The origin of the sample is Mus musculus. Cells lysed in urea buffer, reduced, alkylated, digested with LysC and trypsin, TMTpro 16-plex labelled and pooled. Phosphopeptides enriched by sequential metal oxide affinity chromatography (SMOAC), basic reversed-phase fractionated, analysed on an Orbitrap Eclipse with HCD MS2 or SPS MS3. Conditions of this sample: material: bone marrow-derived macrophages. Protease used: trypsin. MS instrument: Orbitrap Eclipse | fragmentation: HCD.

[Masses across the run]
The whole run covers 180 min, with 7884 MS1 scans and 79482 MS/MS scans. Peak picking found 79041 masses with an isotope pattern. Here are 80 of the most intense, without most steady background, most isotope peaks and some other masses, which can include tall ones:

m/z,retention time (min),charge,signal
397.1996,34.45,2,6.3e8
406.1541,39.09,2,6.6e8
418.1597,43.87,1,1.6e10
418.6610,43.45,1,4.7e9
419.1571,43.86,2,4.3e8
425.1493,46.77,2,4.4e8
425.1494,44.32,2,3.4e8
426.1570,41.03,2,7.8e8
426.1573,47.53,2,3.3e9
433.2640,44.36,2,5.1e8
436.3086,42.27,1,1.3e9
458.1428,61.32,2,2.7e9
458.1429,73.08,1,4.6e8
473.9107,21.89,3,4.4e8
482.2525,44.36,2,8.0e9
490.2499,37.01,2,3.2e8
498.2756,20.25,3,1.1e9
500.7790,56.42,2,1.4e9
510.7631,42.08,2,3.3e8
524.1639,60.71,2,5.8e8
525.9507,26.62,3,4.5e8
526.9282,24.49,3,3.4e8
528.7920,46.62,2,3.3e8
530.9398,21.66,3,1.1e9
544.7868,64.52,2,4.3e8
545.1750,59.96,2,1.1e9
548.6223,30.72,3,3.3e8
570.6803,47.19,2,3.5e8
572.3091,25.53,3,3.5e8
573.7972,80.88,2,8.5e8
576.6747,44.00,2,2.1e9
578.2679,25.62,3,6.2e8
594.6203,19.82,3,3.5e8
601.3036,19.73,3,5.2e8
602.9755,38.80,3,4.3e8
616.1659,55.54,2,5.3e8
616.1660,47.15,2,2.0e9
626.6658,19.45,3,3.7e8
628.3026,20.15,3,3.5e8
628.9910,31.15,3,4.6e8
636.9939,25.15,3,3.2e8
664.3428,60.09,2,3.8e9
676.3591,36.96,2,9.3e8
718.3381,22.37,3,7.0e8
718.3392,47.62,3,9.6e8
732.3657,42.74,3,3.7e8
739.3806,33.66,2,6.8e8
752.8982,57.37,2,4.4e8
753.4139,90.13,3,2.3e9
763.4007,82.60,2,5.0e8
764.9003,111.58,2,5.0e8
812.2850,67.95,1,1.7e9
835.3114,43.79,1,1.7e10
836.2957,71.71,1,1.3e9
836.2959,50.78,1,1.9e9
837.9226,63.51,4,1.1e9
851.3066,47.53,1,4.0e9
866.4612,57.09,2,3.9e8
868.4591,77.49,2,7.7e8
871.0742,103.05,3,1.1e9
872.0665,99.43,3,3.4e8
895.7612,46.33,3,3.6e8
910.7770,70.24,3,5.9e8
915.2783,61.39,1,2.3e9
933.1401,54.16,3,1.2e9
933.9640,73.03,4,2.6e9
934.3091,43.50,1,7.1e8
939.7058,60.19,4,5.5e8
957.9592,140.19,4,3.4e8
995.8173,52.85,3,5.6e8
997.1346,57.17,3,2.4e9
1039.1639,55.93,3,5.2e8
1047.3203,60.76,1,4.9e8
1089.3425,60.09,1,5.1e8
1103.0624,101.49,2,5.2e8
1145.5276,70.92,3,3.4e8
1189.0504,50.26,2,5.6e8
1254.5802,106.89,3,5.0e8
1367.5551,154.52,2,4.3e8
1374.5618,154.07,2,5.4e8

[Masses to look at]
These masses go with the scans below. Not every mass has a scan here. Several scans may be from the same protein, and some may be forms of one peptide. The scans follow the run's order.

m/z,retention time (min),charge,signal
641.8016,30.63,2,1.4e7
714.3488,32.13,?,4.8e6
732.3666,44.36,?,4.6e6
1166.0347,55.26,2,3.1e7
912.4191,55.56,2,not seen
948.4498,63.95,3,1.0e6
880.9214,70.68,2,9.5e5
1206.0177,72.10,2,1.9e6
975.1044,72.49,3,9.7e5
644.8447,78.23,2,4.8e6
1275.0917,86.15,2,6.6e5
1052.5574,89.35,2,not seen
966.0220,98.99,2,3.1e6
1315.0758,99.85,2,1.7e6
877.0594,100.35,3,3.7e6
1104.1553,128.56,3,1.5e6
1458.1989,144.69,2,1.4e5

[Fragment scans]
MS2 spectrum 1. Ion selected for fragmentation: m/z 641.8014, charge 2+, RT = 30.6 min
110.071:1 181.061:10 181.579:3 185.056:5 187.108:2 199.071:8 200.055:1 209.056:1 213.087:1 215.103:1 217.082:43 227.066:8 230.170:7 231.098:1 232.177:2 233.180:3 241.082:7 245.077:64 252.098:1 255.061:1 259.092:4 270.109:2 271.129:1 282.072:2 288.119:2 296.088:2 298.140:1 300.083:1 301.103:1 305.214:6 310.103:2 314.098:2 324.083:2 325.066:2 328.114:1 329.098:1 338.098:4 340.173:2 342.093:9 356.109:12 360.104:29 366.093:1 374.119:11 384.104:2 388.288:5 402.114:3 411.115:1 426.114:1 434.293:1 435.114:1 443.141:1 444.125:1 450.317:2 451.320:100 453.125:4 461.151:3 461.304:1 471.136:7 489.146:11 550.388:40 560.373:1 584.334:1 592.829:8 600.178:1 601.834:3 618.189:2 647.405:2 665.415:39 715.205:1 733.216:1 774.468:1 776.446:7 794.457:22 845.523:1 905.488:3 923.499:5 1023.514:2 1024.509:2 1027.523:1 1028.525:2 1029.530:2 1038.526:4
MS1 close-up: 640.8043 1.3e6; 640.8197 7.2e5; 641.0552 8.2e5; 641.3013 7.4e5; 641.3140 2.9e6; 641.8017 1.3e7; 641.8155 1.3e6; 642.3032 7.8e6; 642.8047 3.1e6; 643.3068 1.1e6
Assignment: EDEDEDVK[+304.2071]
Match confidence: 99%
Source protein: Eukaryotic translation initiation factor 3 subunit J-A (Eif3j1, Q3UGC7) (or a close relative)
Peak annotations: 451.320 = y1 | 550.388 = y2 | 665.415 = y3 | 794.457 = y4 | 1038.526 = y6 | 245.077 = b2 | 374.119 = b3 | 489.146 = b4 | 618.189 = b5 | 733.216 = b6 | 434.293 = y1-NH3 | 647.405 = y3-H2O | 776.446 = y4-H2O | 227.066 = b2-H2O | 356.109 = b3-H2O | 471.136 = b4-H2O | 600.178 = b5-H2O | 715.205 = b6-H2O | 217.082 = a2 | 461.151 = a4 | 187.108 = int. DV-CO | 215.103 = int. DV | 342.093 = int. DED-H2O | 360.104 = int. DED | 305.214 = whole tag

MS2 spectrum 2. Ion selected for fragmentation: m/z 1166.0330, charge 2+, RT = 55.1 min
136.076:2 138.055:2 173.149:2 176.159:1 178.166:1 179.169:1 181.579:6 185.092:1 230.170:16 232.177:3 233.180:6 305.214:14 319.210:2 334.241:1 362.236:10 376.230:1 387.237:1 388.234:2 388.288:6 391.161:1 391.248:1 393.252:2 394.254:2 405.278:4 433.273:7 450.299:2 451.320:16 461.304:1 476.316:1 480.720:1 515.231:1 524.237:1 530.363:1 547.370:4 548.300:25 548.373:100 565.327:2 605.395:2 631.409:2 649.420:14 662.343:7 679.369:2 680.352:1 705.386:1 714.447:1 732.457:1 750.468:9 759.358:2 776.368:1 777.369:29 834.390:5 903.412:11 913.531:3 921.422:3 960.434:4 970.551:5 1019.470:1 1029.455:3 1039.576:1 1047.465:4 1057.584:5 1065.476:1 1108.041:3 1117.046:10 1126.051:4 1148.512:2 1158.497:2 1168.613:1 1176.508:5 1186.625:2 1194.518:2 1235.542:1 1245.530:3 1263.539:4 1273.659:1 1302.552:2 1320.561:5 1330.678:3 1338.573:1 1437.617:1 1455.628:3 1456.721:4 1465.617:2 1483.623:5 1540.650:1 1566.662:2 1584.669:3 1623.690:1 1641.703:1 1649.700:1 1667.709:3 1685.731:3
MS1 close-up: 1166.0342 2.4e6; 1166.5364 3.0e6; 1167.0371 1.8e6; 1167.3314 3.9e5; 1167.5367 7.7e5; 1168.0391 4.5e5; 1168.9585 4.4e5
Assignment: [+304.2071]-GADNDGS[+79.9663]GSESGYTTPK[+304.2071]
Match confidence: 95%
Source protein: FMR1-interacting protein NUFIP2 (Nufip2, Q5F2E7)
Peak annotations: 451.320 = y1 | 548.373 = y2 | 649.420 = y3 | 750.468 = y4 | 913.531 = y5 | 970.551 = y6 | 1057.584 = y7 | 1186.625 = y8 | 1273.659 = y9 | 1330.678 = y10 | 362.236 = b1 | 433.273 = b2 | 548.300 = b3 | 662.343 = b4 | 777.369 = b5 | 834.390 = b6 | 530.363 = y2-H2O | 631.409 = y3-H2O | 732.457 = y4-H2O | 1039.576 = y7-H2O | 1168.613 = y8-H2O | 1456.721 = y12-H3PO4 | 759.358 = b5-H2O | 903.412 = b7-H3PO4 | 960.434 = b8-H3PO4 | 1047.465 = b9-H3PO4 | 1176.508 = b10-H3PO4 | 1263.539 = b11-H3PO4 | 1320.561 = b12-H3PO4 | 1483.623 = b13-H3PO4 | 1584.669 = b14-H3PO4 | 1685.731 = b15-H3PO4 | 334.241 = a1 | 405.278 = a2 | 1117.046 = prec-H3PO4++ | 136.076 = imm. Y | 305.214 = whole tag

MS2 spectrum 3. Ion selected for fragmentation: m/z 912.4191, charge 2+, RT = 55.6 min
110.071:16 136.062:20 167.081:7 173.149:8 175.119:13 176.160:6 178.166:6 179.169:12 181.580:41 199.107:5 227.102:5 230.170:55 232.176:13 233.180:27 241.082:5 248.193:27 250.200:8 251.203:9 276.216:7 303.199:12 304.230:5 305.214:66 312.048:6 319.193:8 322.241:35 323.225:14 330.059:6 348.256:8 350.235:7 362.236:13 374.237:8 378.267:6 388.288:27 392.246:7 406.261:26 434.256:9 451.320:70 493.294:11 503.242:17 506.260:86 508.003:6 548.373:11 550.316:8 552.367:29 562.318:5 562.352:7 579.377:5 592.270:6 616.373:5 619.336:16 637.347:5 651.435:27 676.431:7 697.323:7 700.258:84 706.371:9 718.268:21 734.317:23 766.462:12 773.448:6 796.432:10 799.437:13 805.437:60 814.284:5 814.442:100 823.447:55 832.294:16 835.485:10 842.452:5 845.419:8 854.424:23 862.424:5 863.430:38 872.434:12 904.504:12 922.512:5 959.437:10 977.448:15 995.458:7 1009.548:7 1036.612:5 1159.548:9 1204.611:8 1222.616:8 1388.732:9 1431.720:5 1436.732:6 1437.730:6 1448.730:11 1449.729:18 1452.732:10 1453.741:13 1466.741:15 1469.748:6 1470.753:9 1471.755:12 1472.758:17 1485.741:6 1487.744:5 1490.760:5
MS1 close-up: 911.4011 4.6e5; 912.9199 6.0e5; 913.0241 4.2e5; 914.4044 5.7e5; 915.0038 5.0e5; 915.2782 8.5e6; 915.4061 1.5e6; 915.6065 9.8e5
Assignment: [+304.2071]-TSGS[+79.9663]SSS[+79.9663]DVTK[+304.2071]
Match confidence: 45%
Not ruled out: [+304.2071]-TSGSS[+79.9663]SS[+79.9663]DVTK[+304.2071] (30%); [+304.2071]-TSGS[+79.9663]SS[+79.9663]SDVTK[+304.2071] (10%); [+304.2071]-TSGSS[+79.9663]S[+79.9663]SDVTK[+304.2071] (10%)
Source protein: Cytospin-B (Specc1, Q5SXY1)
Peak annotations for the leading candidate: 451.320 = y1 | 552.367 = y2 | 651.435 = y3 | 766.462 = y4 | 406.261 = b1 | 493.294 = b2 | 550.316 = b3 | 835.485 = y5-H3PO4 | 922.512 = y6-H3PO4 | 1009.548 = y7-H3PO4 | 619.336 = b4-H3PO4 | 706.371 = b5-H3PO4 | 378.267 = a1 | 863.430 = prec-H3PO4++ | 305.214 = whole tag

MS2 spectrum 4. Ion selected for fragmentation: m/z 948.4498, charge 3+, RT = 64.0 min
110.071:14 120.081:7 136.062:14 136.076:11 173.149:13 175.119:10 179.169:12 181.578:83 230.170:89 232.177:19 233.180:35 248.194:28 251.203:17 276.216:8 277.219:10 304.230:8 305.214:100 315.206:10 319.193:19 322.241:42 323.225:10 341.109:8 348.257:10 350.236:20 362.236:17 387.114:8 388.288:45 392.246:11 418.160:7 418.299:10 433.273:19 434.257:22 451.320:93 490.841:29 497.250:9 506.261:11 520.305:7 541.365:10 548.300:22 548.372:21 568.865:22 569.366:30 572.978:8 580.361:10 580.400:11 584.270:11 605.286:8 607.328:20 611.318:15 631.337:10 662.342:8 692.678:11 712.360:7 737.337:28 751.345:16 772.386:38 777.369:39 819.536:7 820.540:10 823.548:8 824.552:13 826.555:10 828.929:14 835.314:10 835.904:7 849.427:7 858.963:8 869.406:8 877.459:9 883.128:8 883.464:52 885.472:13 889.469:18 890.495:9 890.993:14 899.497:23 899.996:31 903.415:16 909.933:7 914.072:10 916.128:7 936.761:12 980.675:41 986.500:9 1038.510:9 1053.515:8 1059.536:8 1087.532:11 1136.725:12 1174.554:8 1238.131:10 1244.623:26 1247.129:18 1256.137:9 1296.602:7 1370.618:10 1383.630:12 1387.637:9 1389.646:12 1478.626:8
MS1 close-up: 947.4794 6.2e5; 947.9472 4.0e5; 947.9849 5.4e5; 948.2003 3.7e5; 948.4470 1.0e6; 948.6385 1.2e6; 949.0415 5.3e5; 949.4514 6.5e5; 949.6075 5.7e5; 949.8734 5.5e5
Assignment: [+304.2071]-GADNDGS[+79.9663]GS[+79.9663]ESGYTTPK[+304.2071]K[+304.2071]
Match confidence: 25%
Not ruled out: [+304.2071]-GADNDGS[+79.9663]GSESGY[+79.9663]TTPK[+304.2071]K[+304.2071] (20%); [+304.2071]-GADNDGS[+79.9663]GSES[+79.9663]GYTTPK[+304.2071]K[+304.2071] (15%); [+304.2071]-GADNDGSGS[+79.9663]ESGY[+79.9663]TTPK[+304.2071]K[+304.2071] (5%); something else (35%)
Source protein: FMR1-interacting protein NUFIP2 (Nufip2, Q5F2E7), if the peptide is right
Peak annotations for the leading candidate: 451.320 = y1 | 980.675 = y3 | 490.841 = y3++ | 541.365 = y4++ | 362.236 = b1 | 433.273 = b2 | 548.300 = b3 | 662.342 = b4 | 777.369 = b5 | 903.415 = b7-H3PO4 | 520.305 = a3 | 136.076 = imm. Y | 305.214 = whole tag

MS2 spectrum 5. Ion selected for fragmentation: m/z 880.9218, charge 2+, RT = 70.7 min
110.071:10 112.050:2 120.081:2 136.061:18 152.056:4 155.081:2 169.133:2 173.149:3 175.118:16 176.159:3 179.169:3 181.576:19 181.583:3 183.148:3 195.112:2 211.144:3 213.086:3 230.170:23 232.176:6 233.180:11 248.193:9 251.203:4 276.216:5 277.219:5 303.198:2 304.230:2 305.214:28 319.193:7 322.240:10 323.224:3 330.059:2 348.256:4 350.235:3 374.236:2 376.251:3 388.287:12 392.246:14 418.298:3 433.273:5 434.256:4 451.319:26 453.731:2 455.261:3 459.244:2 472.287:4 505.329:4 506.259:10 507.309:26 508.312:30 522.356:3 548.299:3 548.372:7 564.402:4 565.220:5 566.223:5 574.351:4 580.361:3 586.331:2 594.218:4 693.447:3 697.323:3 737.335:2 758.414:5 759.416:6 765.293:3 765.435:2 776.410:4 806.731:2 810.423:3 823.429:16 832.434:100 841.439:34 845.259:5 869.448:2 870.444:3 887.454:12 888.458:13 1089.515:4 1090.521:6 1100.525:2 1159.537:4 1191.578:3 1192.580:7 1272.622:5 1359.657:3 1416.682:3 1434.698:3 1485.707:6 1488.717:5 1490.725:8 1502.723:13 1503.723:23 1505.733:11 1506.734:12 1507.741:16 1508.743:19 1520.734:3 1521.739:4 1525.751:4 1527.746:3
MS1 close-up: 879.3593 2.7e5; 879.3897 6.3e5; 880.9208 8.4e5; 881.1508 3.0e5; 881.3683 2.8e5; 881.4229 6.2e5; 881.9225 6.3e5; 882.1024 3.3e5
Assignment: [+304.2071]-SLS[+79.9663]SDEATNPISR
Match confidence: 85%
Not ruled out: something else (15%)
Source protein: FMR1-interacting protein NUFIP2 (Nufip2, Q5F2E7)
Peak annotations: 175.118 = y1 | 472.287 = y4 | 586.331 = y5 | 758.414 = y7 | 887.454 = y8 | 1089.515 = y10 | 392.246 = b1 | 505.329 = b2 | 455.261 = y4-NH3 | 869.448 = y8-H2O | 574.351 = b3-H3PO4 | 776.410 = b5-H3PO4 | 1191.578 = b9-H3PO4 | 305.214 = whole tag | 888.458 = y8 13C

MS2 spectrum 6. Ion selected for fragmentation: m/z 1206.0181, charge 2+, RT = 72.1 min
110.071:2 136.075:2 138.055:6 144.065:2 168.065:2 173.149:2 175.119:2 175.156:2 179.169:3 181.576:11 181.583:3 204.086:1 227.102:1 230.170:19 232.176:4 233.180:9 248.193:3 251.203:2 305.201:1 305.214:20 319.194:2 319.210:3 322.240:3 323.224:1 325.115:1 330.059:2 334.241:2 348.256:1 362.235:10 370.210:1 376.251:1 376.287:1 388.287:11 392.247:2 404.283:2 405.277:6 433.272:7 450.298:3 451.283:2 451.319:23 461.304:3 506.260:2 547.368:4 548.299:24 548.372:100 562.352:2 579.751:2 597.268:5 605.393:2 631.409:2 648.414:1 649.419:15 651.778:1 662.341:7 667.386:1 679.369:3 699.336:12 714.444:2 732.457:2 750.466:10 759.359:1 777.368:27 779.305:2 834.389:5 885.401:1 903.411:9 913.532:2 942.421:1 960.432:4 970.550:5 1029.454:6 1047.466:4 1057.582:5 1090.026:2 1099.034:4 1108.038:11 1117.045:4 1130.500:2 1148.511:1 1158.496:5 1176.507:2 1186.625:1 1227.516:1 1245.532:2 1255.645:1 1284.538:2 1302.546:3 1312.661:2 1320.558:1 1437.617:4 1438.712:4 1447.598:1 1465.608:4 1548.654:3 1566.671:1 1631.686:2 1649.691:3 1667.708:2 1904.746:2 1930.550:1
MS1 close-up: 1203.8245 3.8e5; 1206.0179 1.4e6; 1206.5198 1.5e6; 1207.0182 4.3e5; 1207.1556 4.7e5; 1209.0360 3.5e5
Compared with scan 2, this peptide measures about 79.97 Da heavier. Shared peaks include scan 2's y1, y2, y3, y4, y5, y6, y7 and y8.
Assignment: [+304.2071]-GADNDGS[+79.9663]GS[+79.9663]ESGYTTPK[+304.2071]
Match confidence: 85%
Not ruled out: [+304.2071]-GADNDGS[+79.9663]GSES[+79.9663]GYTTPK[+304.2071] (15%)
Source protein: FMR1-interacting protein NUFIP2 (Nufip2, Q5F2E7)
Peak annotations for the leading candidate: 451.319 = y1 | 548.372 = y2 | 649.419 = y3 | 750.466 = y4 | 913.532 = y5 | 970.550 = y6 | 1057.582 = y7 | 1186.625 = y8 | 362.235 = b1 | 433.272 = b2 | 548.299 = b3 | 662.341 = b4 | 777.368 = b5 | 834.389 = b6 | 631.409 = y3-H2O | 732.457 = y4-H2O | 1255.645 = y9-H3PO4 | 1312.661 = y10-H3PO4 | 759.359 = b5-H2O | 903.411 = b7-H3PO4 | 960.432 = b8-H3PO4 | 334.241 = a1 | 405.277 = a2 | 136.075 = imm. Y | 305.214 = whole tag

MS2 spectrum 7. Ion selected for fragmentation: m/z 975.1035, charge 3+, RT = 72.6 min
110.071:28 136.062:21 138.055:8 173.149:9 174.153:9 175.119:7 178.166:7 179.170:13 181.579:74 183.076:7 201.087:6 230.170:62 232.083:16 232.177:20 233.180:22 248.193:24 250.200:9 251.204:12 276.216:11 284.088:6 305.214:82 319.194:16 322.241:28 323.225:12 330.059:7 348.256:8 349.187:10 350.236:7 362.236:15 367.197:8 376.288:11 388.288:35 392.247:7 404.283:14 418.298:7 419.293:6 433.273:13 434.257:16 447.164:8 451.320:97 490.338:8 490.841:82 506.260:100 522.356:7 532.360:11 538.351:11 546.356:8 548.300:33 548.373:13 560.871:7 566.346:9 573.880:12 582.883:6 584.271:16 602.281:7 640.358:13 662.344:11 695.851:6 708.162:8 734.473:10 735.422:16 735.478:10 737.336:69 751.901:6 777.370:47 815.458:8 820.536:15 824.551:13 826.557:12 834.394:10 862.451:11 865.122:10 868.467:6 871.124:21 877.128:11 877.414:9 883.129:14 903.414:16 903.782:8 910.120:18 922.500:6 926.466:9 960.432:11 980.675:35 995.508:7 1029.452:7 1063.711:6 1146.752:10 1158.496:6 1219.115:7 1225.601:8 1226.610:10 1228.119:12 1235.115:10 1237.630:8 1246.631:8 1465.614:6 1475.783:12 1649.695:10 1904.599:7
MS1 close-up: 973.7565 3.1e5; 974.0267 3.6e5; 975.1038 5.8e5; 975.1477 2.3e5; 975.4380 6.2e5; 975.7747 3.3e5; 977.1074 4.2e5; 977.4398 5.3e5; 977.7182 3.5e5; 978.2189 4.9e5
Assignment: [+304.2071]-GADNDGS[+79.9663]GS[+79.9663]ESGYTT[+79.9663]PK[+304.2071]K[+304.2071]
Match confidence: 30%
Not ruled out: [+304.2071]-GADNDGS[+79.9663]GSES[+79.9663]GYTT[+79.9663]PK[+304.2071]K[+304.2071] (25%); [+304.2071]-GADNDGS[+79.9663]GSESGY[+79.9663]TT[+79.9663]PK[+304.2071]K[+304.2071] (15%); [+304.2071]-GADNDGSGS[+79.9663]ES[+79.9663]GYTT[+79.9663]PK[+304.2071]K[+304.2071] (10%); something else (20%)
Source protein: FMR1-interacting protein NUFIP2 (Nufip2, Q5F2E7)
Peak annotations for the leading candidate: 451.320 = y1 | 980.675 = y3 | 490.841 = y3++ | 362.236 = b1 | 433.273 = b2 | 548.300 = b3 | 662.344 = b4 | 777.370 = b5 | 834.394 = b6 | 1063.711 = y4-H3PO4 | 532.360 = y4-H3PO4++ | 582.883 = y5-H3PO4++ | 903.414 = b7-H3PO4 | 960.432 = b8-H3PO4 | 305.214 = whole tag

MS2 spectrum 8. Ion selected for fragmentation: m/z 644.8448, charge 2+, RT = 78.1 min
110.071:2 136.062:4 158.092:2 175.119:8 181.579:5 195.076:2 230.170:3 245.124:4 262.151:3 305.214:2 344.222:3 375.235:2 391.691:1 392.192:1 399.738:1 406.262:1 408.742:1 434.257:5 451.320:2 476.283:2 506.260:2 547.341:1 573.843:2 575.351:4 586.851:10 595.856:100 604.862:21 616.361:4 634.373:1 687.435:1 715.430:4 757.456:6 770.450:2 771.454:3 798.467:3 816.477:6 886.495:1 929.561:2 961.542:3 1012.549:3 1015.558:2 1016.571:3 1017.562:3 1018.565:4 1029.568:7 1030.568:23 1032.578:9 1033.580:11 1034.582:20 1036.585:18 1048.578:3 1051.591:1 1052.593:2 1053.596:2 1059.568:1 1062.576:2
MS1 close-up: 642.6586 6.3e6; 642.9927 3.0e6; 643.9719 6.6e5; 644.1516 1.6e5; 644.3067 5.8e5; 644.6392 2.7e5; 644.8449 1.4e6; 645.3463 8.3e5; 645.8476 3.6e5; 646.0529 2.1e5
Assignment: [+304.2071]-ELS[+79.9663]VTISR
Match confidence: 98%
Source protein: Cytospin-B (Specc1, Q5SXY1)
Peak annotations: 175.119 = y1 | 262.151 = y2 | 375.235 = y3 | 476.283 = y4 | 575.351 = y5 | 434.257 = b1 | 547.341 = b2 | 158.092 = y1-NH3 | 245.124 = y2-NH3 | 757.456 = y7-H3PO4 | 616.361 = b3-H3PO4 | 715.430 = b4-H3PO4 | 816.477 = b5-H3PO4 | 929.561 = b6-H3PO4 | 406.262 = a1 | 595.856 = prec-H3PO4++ | 305.214 = whole tag

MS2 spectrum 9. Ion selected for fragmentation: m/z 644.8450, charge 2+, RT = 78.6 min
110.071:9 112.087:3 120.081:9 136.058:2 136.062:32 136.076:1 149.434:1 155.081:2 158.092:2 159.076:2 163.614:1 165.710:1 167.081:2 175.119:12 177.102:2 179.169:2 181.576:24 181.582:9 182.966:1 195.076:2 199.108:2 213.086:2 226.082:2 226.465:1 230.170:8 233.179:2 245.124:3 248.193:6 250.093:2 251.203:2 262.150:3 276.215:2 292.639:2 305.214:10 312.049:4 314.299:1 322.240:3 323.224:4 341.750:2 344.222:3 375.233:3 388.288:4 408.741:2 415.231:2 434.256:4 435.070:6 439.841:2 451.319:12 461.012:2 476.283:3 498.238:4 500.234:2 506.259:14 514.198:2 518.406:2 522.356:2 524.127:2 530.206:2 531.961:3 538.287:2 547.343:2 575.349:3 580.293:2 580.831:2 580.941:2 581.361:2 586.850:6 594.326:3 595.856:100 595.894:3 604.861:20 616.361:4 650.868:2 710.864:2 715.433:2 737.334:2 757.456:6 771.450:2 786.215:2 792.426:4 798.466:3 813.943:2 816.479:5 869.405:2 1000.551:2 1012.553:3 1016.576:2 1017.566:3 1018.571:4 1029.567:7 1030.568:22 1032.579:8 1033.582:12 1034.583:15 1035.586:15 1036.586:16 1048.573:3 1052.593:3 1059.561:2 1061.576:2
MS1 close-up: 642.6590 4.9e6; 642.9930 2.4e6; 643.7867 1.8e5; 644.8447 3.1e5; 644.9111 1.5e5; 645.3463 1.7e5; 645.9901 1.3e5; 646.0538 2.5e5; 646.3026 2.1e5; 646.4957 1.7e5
The same precursor as scan 8 and at about the same time. The peaks in common include that scan's b1, b2, y1, y2, y3, y4 and y5.
Assignment: [+304.2071]-ELS[+79.9663]VTISR
Match confidence: 99%
Source protein: Cytospin-B (Specc1, Q5SXY1)
Peak annotations: 175.119 = y1 | 262.150 = y2 | 375.233 = y3 | 476.283 = y4 | 575.349 = y5 | 434.256 = b1 | 547.343 = b2 | 158.092 = y1-NH3 | 245.124 = y2-NH3 | 757.456 = y7-H3PO4 | 616.361 = b3-H3PO4 | 715.433 = b4-H3PO4 | 816.479 = b5-H3PO4 | 595.856 = prec-H3PO4++ | 112.087 = imm. R-NH3 | 305.214 = whole tag

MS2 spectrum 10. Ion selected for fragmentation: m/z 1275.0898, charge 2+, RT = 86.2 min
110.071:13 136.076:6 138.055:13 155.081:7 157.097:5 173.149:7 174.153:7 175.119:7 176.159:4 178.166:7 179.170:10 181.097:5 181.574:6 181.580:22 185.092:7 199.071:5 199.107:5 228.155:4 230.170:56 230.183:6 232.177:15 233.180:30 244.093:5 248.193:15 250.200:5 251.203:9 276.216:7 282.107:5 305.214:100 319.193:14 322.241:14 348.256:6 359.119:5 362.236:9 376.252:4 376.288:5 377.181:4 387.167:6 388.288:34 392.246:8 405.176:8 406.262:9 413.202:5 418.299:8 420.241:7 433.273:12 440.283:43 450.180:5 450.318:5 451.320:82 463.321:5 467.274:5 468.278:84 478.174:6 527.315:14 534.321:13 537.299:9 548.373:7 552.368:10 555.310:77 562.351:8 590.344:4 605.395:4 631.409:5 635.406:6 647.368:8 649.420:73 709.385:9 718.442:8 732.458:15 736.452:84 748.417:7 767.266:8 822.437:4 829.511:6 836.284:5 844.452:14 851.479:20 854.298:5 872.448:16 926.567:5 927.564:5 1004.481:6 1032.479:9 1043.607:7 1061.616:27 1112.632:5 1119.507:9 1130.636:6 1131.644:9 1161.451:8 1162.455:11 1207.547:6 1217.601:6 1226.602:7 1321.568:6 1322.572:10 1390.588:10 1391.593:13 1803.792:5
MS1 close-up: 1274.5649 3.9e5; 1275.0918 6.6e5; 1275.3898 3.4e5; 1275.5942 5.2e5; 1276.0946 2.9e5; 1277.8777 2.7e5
Assignment: [+304.2071]-YSPGYC[+57.0215]SSDS[+79.9663]PLDSPTK[+304.2071]
Match confidence: 99%
Source protein: Diacylglycerol lipase-beta (Daglb, Q91WC9)
Peak annotations: 451.320 = y1 | 552.368 = y2 | 649.420 = y3 | 736.452 = y4 | 851.479 = y5 | 1061.616 = y7 | 468.278 = b1 | 555.310 = b2 | 709.385 = b4 | 872.448 = b5 | 1032.479 = b6 | 1119.507 = b7 | 1321.568 = b9 | 631.409 = y3-H2O | 718.442 = y4-H2O | 1043.607 = y7-H2O | 1130.636 = y8-H3PO4 | 537.299 = b2-H2O | 1390.588 = b10-H3PO4 | 440.283 = a1 | 527.315 = a2 | 844.452 = a5 | 1004.481 = a6 | 155.081 = int. PG | 157.097 = int. SP-CO | 181.097 = int. PT-H2O | 185.092 = int. SP | 199.107 = int. PT | 405.176 = int. SPGY | 413.202 = int. PLDS | 478.174 = int. PGYC[+57.0215] | 136.076 = imm. Y | 305.214 = whole tag | 1322.572 = b9 13C | 1391.593 = b10-H3PO4 13C

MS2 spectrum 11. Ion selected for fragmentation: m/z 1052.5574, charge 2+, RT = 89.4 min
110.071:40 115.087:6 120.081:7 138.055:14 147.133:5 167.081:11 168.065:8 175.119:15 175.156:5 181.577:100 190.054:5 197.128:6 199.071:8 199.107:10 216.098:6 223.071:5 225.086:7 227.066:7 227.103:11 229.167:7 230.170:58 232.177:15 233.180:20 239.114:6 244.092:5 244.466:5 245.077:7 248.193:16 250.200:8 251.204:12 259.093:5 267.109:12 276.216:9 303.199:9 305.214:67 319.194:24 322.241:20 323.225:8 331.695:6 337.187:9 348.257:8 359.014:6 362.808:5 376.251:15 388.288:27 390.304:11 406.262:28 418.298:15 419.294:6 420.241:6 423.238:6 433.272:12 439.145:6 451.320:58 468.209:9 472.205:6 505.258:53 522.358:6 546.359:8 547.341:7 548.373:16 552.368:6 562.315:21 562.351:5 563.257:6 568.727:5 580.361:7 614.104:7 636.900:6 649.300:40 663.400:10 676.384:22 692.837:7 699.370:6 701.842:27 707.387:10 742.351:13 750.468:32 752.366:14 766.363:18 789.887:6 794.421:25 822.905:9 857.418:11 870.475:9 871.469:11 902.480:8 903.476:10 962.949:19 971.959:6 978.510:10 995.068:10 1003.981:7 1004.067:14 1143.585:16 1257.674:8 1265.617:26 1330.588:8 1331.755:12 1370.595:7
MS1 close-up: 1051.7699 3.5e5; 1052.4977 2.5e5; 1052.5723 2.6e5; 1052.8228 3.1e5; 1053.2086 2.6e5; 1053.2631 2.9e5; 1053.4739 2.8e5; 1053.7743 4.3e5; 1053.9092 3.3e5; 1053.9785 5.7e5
Assignment: [+304.2071]-LEEPET[+79.9663]GTIPTTK[+304.2071]
Match confidence: 65%
Not ruled out: [+304.2071]-LEEPETGT[+79.9663]IPTTK[+304.2071] (25%)
Source protein: a variant or close relative of Cytospin-B (Specc1, Q5SXY1)
Peak annotations for the leading candidate: 451.320 = y1 | 552.368 = y2 | 750.468 = y4 | 418.298 = b1 | 547.341 = b2 | 676.384 = b3 | 902.480 = b5 | 1143.585 = b8-H3PO4 | 390.304 = a1 | 305.214 = whole tag

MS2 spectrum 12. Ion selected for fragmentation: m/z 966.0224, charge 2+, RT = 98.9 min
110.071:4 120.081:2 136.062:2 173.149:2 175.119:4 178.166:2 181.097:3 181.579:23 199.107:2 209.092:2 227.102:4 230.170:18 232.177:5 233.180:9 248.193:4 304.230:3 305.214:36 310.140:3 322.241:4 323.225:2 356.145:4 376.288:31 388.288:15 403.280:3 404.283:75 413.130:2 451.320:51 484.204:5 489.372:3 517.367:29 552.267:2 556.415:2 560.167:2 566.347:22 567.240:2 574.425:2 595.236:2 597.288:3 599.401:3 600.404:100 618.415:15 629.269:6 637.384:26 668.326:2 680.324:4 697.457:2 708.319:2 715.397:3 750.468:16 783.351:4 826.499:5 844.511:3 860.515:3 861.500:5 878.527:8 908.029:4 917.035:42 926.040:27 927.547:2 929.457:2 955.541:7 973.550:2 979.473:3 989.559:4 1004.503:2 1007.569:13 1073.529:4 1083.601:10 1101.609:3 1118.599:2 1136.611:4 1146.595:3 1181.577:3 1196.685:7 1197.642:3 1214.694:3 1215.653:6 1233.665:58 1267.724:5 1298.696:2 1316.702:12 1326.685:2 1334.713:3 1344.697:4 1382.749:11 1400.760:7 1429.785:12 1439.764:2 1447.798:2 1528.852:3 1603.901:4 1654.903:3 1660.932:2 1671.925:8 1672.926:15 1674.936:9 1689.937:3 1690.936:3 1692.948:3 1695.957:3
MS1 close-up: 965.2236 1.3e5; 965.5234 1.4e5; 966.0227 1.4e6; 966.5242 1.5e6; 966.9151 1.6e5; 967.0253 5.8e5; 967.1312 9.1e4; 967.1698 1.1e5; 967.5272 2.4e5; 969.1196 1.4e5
Assignment: [+304.2071]-VLT[+79.9663]PEEQLADK[+304.2071]
Match confidence: 99%
Source protein: Eukaryotic translation initiation factor 3 subunit J-A (Eif3j1, Q3UGC7) (or a close relative)
Peak annotations: 451.320 = y1 | 566.347 = y2 | 637.384 = y3 | 750.468 = y4 | 878.527 = y5 | 1007.569 = y6 | 1136.611 = y7 | 1233.665 = y8 | 404.283 = b1 | 517.367 = b2 | 1181.577 = b7 | 860.515 = y5-H2O | 861.500 = y5-NH3 | 989.559 = y6-H2O | 1118.599 = y7-H2O | 1215.653 = y8-H2O | 1316.702 = y9-H3PO4 | 1429.785 = y10-H3PO4 | 715.397 = y10-H3PO4++ | 600.404 = b3-H3PO4 | 697.457 = b4-H3PO4 | 826.499 = b5-H3PO4 | 955.541 = b6-H3PO4 | 1083.601 = b7-H3PO4 | 1196.685 = b8-H3PO4 | 1267.724 = b9-H3PO4 | 1382.749 = b10-H3PO4 | 376.288 = a1 | 489.372 = a2 | 917.035 = prec-H3PO4++ | 199.107 = int. PE-CO | 209.092 = int. PE-H2O | 227.102 = int. PE | 356.145 = int. PEE | 484.204 = int. PEEQ | 597.288 = int. PEEQL | 668.326 = int. PEEQLA | 305.214 = whole tag

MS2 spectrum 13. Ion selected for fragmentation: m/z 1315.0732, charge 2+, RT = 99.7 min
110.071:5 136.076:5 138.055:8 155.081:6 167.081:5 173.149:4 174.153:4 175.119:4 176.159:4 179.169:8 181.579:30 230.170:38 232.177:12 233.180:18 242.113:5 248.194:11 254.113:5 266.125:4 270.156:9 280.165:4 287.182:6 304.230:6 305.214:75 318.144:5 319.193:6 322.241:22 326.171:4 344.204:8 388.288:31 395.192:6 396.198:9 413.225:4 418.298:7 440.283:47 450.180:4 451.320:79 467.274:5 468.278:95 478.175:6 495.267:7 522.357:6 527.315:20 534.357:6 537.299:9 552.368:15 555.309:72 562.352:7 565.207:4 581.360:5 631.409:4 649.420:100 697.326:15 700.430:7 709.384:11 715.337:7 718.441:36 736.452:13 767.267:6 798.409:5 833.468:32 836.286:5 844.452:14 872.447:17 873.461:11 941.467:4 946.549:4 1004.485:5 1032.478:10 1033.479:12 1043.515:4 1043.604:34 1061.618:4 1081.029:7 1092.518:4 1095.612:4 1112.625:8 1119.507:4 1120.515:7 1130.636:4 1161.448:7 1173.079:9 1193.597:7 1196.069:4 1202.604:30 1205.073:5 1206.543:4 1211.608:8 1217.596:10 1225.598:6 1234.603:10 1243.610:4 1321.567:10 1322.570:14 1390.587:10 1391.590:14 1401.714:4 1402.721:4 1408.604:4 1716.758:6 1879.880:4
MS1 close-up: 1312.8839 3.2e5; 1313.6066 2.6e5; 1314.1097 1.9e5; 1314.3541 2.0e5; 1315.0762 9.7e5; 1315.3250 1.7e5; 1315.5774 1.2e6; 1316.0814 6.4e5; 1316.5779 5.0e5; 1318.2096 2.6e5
Relative to scan 10, the neutral mass is about 79.97 Da heavier. The peaks in common include that scan's b4, b5, b6, b7, b9, y1, y2 and y3.
Assignment: [+304.2071]-YSPGYC[+57.0215]SSDS[+79.9663]PLDS[+79.9663]PTK[+304.2071]
Match confidence: 95%
Source protein: Diacylglycerol lipase-beta (Daglb, Q91WC9)
Peak annotations: 451.320 = y1 | 552.368 = y2 | 649.420 = y3 | 468.278 = b1 | 555.309 = b2 | 709.384 = b4 | 872.447 = b5 | 1032.478 = b6 | 1119.507 = b7 | 1206.543 = b8 | 1321.567 = b9 | 534.357 = y2-H2O | 631.409 = y3-H2O | 718.441 = y4-H3PO4 | 798.409 = y4-H2O | 833.468 = y5-H3PO4 | 946.549 = y6-H3PO4 | 1043.604 = y7-H3PO4 | 537.299 = b2-H2O | 1390.587 = b10-H3PO4 | 440.283 = a1 | 527.315 = a2 | 844.452 = a5 | 1004.485 = a6 | 155.081 = int. PG | 242.113 = int. SPG | 318.144 = int. PGY | 326.171 = int. PLD | 478.175 = int. PGYC[+57.0215] | 565.207 = int. PGYC[+57.0215]S | 136.076 = imm. Y | 305.214 = whole tag | 1033.479 = b6 13C | 1322.570 = b9 13C | 1391.590 = b10-H3PO4 13C

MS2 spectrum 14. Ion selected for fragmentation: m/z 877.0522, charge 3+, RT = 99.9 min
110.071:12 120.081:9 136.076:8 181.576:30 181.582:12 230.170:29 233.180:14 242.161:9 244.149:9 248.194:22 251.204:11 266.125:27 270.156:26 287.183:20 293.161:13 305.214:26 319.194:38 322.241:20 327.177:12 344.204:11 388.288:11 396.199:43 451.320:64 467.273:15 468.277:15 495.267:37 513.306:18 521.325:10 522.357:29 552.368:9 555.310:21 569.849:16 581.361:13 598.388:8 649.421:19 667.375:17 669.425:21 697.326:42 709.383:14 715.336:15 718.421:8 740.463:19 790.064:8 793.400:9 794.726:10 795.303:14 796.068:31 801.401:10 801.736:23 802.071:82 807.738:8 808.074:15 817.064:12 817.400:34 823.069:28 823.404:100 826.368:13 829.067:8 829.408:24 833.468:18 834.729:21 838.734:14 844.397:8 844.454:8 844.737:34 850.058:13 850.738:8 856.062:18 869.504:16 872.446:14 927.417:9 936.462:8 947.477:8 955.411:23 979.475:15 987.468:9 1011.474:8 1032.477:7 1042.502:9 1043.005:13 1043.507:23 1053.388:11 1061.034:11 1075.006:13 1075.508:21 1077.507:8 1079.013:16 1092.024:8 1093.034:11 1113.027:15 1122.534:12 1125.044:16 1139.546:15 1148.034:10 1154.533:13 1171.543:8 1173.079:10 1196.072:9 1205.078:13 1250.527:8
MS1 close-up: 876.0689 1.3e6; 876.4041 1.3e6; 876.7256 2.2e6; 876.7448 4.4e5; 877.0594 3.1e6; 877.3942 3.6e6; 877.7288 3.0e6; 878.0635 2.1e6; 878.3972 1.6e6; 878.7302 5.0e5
The same neutral mass as scan 13, in a different charge state and at about the same time. The peaks in common include that scan's b1, b2, b4, b5, b6, y1, y2 and y3.
Assignment: [+304.2071]-YSPGYC[+57.0215]SSDS[+79.9663]PLDS[+79.9663]PTK[+304.2071]
Match confidence: 60%
Not ruled out: [+304.2071]-YSPGYC[+57.0215]S[+79.9663]SDSPLDS[+79.9663]PTK[+304.2071] (10%); [+304.2071]-YSPGYC[+57.0215]SS[+79.9663]DSPLDS[+79.9663]PTK[+304.2071] (10%); something else (20%)
Source protein: Diacylglycerol lipase-beta (Daglb, Q91WC9)
Peak annotations for the leading candidate: 451.320 = y1 | 552.368 = y2 | 649.421 = y3 | 468.277 = b1 | 555.310 = b2 | 709.383 = b4 | 872.446 = b5 | 1032.477 = b6 | 833.468 = y5-H3PO4 | 844.454 = a5 | 844.397 = prec-H3PO4+++ | 136.076 = imm. Y | 305.214 = whole tag

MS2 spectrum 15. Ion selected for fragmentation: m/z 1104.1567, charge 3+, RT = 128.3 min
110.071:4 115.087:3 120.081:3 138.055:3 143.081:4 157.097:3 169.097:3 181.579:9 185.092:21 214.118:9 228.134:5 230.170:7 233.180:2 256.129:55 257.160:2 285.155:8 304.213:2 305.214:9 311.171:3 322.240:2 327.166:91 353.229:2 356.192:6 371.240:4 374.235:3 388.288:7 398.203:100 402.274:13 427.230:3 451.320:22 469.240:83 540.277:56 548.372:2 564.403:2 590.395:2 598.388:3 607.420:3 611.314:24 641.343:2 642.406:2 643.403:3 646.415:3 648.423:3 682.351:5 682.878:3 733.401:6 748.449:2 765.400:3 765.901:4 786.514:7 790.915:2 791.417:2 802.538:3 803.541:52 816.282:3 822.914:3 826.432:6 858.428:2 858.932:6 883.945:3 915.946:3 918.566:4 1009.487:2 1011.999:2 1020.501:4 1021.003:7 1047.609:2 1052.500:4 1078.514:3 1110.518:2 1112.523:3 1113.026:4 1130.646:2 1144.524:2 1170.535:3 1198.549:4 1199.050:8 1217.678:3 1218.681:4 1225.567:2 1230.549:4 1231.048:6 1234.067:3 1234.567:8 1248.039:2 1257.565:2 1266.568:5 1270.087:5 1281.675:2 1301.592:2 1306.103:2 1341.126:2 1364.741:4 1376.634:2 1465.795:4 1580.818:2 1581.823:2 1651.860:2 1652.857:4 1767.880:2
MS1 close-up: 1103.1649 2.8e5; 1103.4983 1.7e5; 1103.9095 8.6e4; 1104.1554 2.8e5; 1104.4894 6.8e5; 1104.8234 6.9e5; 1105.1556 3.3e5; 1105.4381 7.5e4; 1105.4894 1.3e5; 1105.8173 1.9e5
Assignment: [+42.0106]-AAAAAAAAAAGDS[+79.9663]DSWDADTFSM[+15.9949]EDPVRK[+304.2071]
Match confidence: 95%
Source protein: Eukaryotic translation initiation factor 3 subunit J-A (Eif3j1, Q3UGC7) (or a close relative)
Peak annotations: 451.320 = y1 | 607.420 = y2 | 304.213 = y2++ | 803.541 = y4 | 402.274 = y4++ | 918.566 = y5 | 1047.609 = y6 | 1281.675 = y8 | 641.343 = y8++ | 765.400 = y10++ | 822.914 = y11++ | 858.428 = y12++ | 915.946 = y13++ | 1052.500 = y15++ | 185.092 = b2 | 256.129 = b3 | 327.166 = b4 | 398.203 = b5 | 469.240 = b6 | 540.277 = b7 | 611.314 = b8 | 682.351 = b9 | 590.395 = y2-NH3 | 786.514 = y4-NH3 | 1130.646 = y7-CH4SO | 1217.678 = y8-CH4SO | 1364.741 = y9-CH4SO | 1465.795 = y10-CH4SO | 733.401 = y10-CH4SO++ | 1580.818 = y11-CH4SO | 790.915 = y11-CH4SO++ | 1651.860 = y12-CH4SO | 826.432 = y12-CH4SO++ | 883.945 = y13-CH4SO++ | 1020.501 = y15-CH4SO++ | 1144.524 = y17-H3PO4++ | 1230.549 = y19-H3PO4++ | 1301.592 = y21-H3PO4++ | 157.097 = a2 | 228.134 = a3 | 115.087 = int. AA-CO | 143.081 = int. AA | 214.118 = int. AAA | 285.155 = int. AAAA | 353.229 = int. PVR | 120.081 = imm. F | 305.214 = whole tag | 765.901 = y10++ 13C | 791.417 = y11-CH4SO++ 13C | 1021.003 = y15-CH4SO++ 13C | 1218.681 = y8-CH4SO 13C | 1231.048 = y19-H3PO4++ 13C | 1581.823 = y11-CH4SO 13C | 1652.857 = y12-CH4SO 13C

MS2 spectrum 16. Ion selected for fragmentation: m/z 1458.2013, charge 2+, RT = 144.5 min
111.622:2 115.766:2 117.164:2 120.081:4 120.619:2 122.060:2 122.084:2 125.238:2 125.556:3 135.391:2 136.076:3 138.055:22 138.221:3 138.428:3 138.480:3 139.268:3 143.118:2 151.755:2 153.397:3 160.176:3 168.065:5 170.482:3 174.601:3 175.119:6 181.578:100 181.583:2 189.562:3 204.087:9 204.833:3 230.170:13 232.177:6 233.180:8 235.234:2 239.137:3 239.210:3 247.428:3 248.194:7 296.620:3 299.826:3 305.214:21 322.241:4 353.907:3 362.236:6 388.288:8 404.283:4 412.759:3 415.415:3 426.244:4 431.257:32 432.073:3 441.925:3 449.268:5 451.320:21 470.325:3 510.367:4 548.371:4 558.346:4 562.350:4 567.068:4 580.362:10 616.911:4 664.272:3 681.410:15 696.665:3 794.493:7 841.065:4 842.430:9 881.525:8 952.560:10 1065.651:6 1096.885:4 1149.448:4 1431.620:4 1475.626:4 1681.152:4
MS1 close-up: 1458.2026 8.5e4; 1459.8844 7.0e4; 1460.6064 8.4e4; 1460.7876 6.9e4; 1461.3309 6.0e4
Assignment: [+304.2071]-GSPTGSS[+79.9663]PNNASELS[+79.9663]LASLTEK[+304.2071]
Match confidence: 25%
Not ruled out: [+304.2071]-GS[+79.9663]PTGSSPNNASELS[+79.9663]LASLTEK[+304.2071] (15%); [+304.2071]-GSPTGSS[+79.9663]PNNAS[+79.9663]ELSLASLTEK[+304.2071] (10%); [+304.2071]-GSPTGS[+79.9663]SPNNASELS[+79.9663]LASLTEK[+304.2071] (5%); something else (45%)
Source protein: Cytospin-B (Specc1, Q5SXY1), if the peptide is right
Peak annotations for the leading candidate: 451.320 = y1 | 580.362 = y2 | 681.410 = y3 | 794.493 = y4 | 881.525 = y5 | 952.560 = y6 | 1065.651 = y7 | 362.236 = b1 | 449.268 = b2 | 562.350 = y2-H2O | 431.257 = b2-H2O | 305.214 = whole tag

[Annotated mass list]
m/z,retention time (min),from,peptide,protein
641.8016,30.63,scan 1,EDEDEDVK[+304.2071],Eif3j1 (or a close relative)
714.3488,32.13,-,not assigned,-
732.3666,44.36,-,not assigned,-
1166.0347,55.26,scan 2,[+304.2071]-GADNDGS[+79.9663]GSESGYTTPK[+304.2071],Nufip2
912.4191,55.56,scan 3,[+304.2071]-TSGS[+79.9663]SSS[+79.9663]DVTK[+304.2071] (site uncertain),Specc1
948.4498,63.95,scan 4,[+304.2071]-GADNDGS[+79.9663]GS[+79.9663]ESGYTTPK[+304.2071]K[+304.2071] (only a guess),"Nufip2, if the peptide is right"
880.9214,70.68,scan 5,[+304.2071]-SLS[+79.9663]SDEATNPISR,Nufip2
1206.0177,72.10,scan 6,[+304.2071]-GADNDGS[+79.9663]GS[+79.9663]ESGYTTPK[+304.2071] (site uncertain),Nufip2
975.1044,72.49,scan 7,[+304.2071]-GADNDGS[+79.9663]GS[+79.9663]ESGYTT[+79.9663]PK[+304.2071]K[+304.2071] (site uncertain),Nufip2
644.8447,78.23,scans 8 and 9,[+304.2071]-ELS[+79.9663]VTISR,Specc1
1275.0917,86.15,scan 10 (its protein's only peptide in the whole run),[+304.2071]-YSPGYC[+57.0215]SSDS[+79.9663]PLDSPTK[+304.2071],Daglb (rests on one peptide)
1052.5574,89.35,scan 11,[+304.2071]-LEEPET[+79.9663]GTIPTTK[+304.2071] (site uncertain),a variant or close relative of Specc1
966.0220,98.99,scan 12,[+304.2071]-VLT[+79.9663]PEEQLADK[+304.2071],Eif3j1 (or a close relative)
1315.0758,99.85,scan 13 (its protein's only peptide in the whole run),[+304.2071]-YSPGYC[+57.0215]SSDS[+79.9663]PLDS[+79.9663]PTK[+304.2071],Daglb (rests on one peptide)
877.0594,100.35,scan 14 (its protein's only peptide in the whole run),[+304.2071]-YSPGYC[+57.0215]SSDS[+79.9663]PLDS[+79.9663]PTK[+304.2071] (site uncertain),Daglb (rests on one peptide)
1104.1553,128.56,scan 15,[+42.0106]-AAAAAAAAAAGDS[+79.9663]DSWDADTFSM[+15.9949]EDPVRK[+304.2071],Eif3j1 (or a close relative)
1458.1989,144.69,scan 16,[+304.2071]-GSPTGSS[+79.9663]PNNASELS[+79.9663]LASLTEK[+304.2071] (only a guess),"Specc1, if the peptide is right"

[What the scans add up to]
- Scans 1, 12 and 15: 3 peptides of Eukaryotic translation initiation factor 3 subunit J-A (Eif3j1, Q3UGC7). These scans cover residues 2-30, 45-52 and 110-120 of its 261 residues. Each could also come from a close relative.
- Scans 2, 5, 6 and 7: 3 peptides of FMR1-interacting protein NUFIP2 (Nufip2, Q5F2E7). These scans cover residues 111-123 and 207-224 of its 692 residues. Scan 4 may belong here too.
- Scans 3, 8, 9 and 11: 3 peptides of Cytospin-B (Specc1, Q5SXY1) or of its close relatives. Scan 16 may belong here too.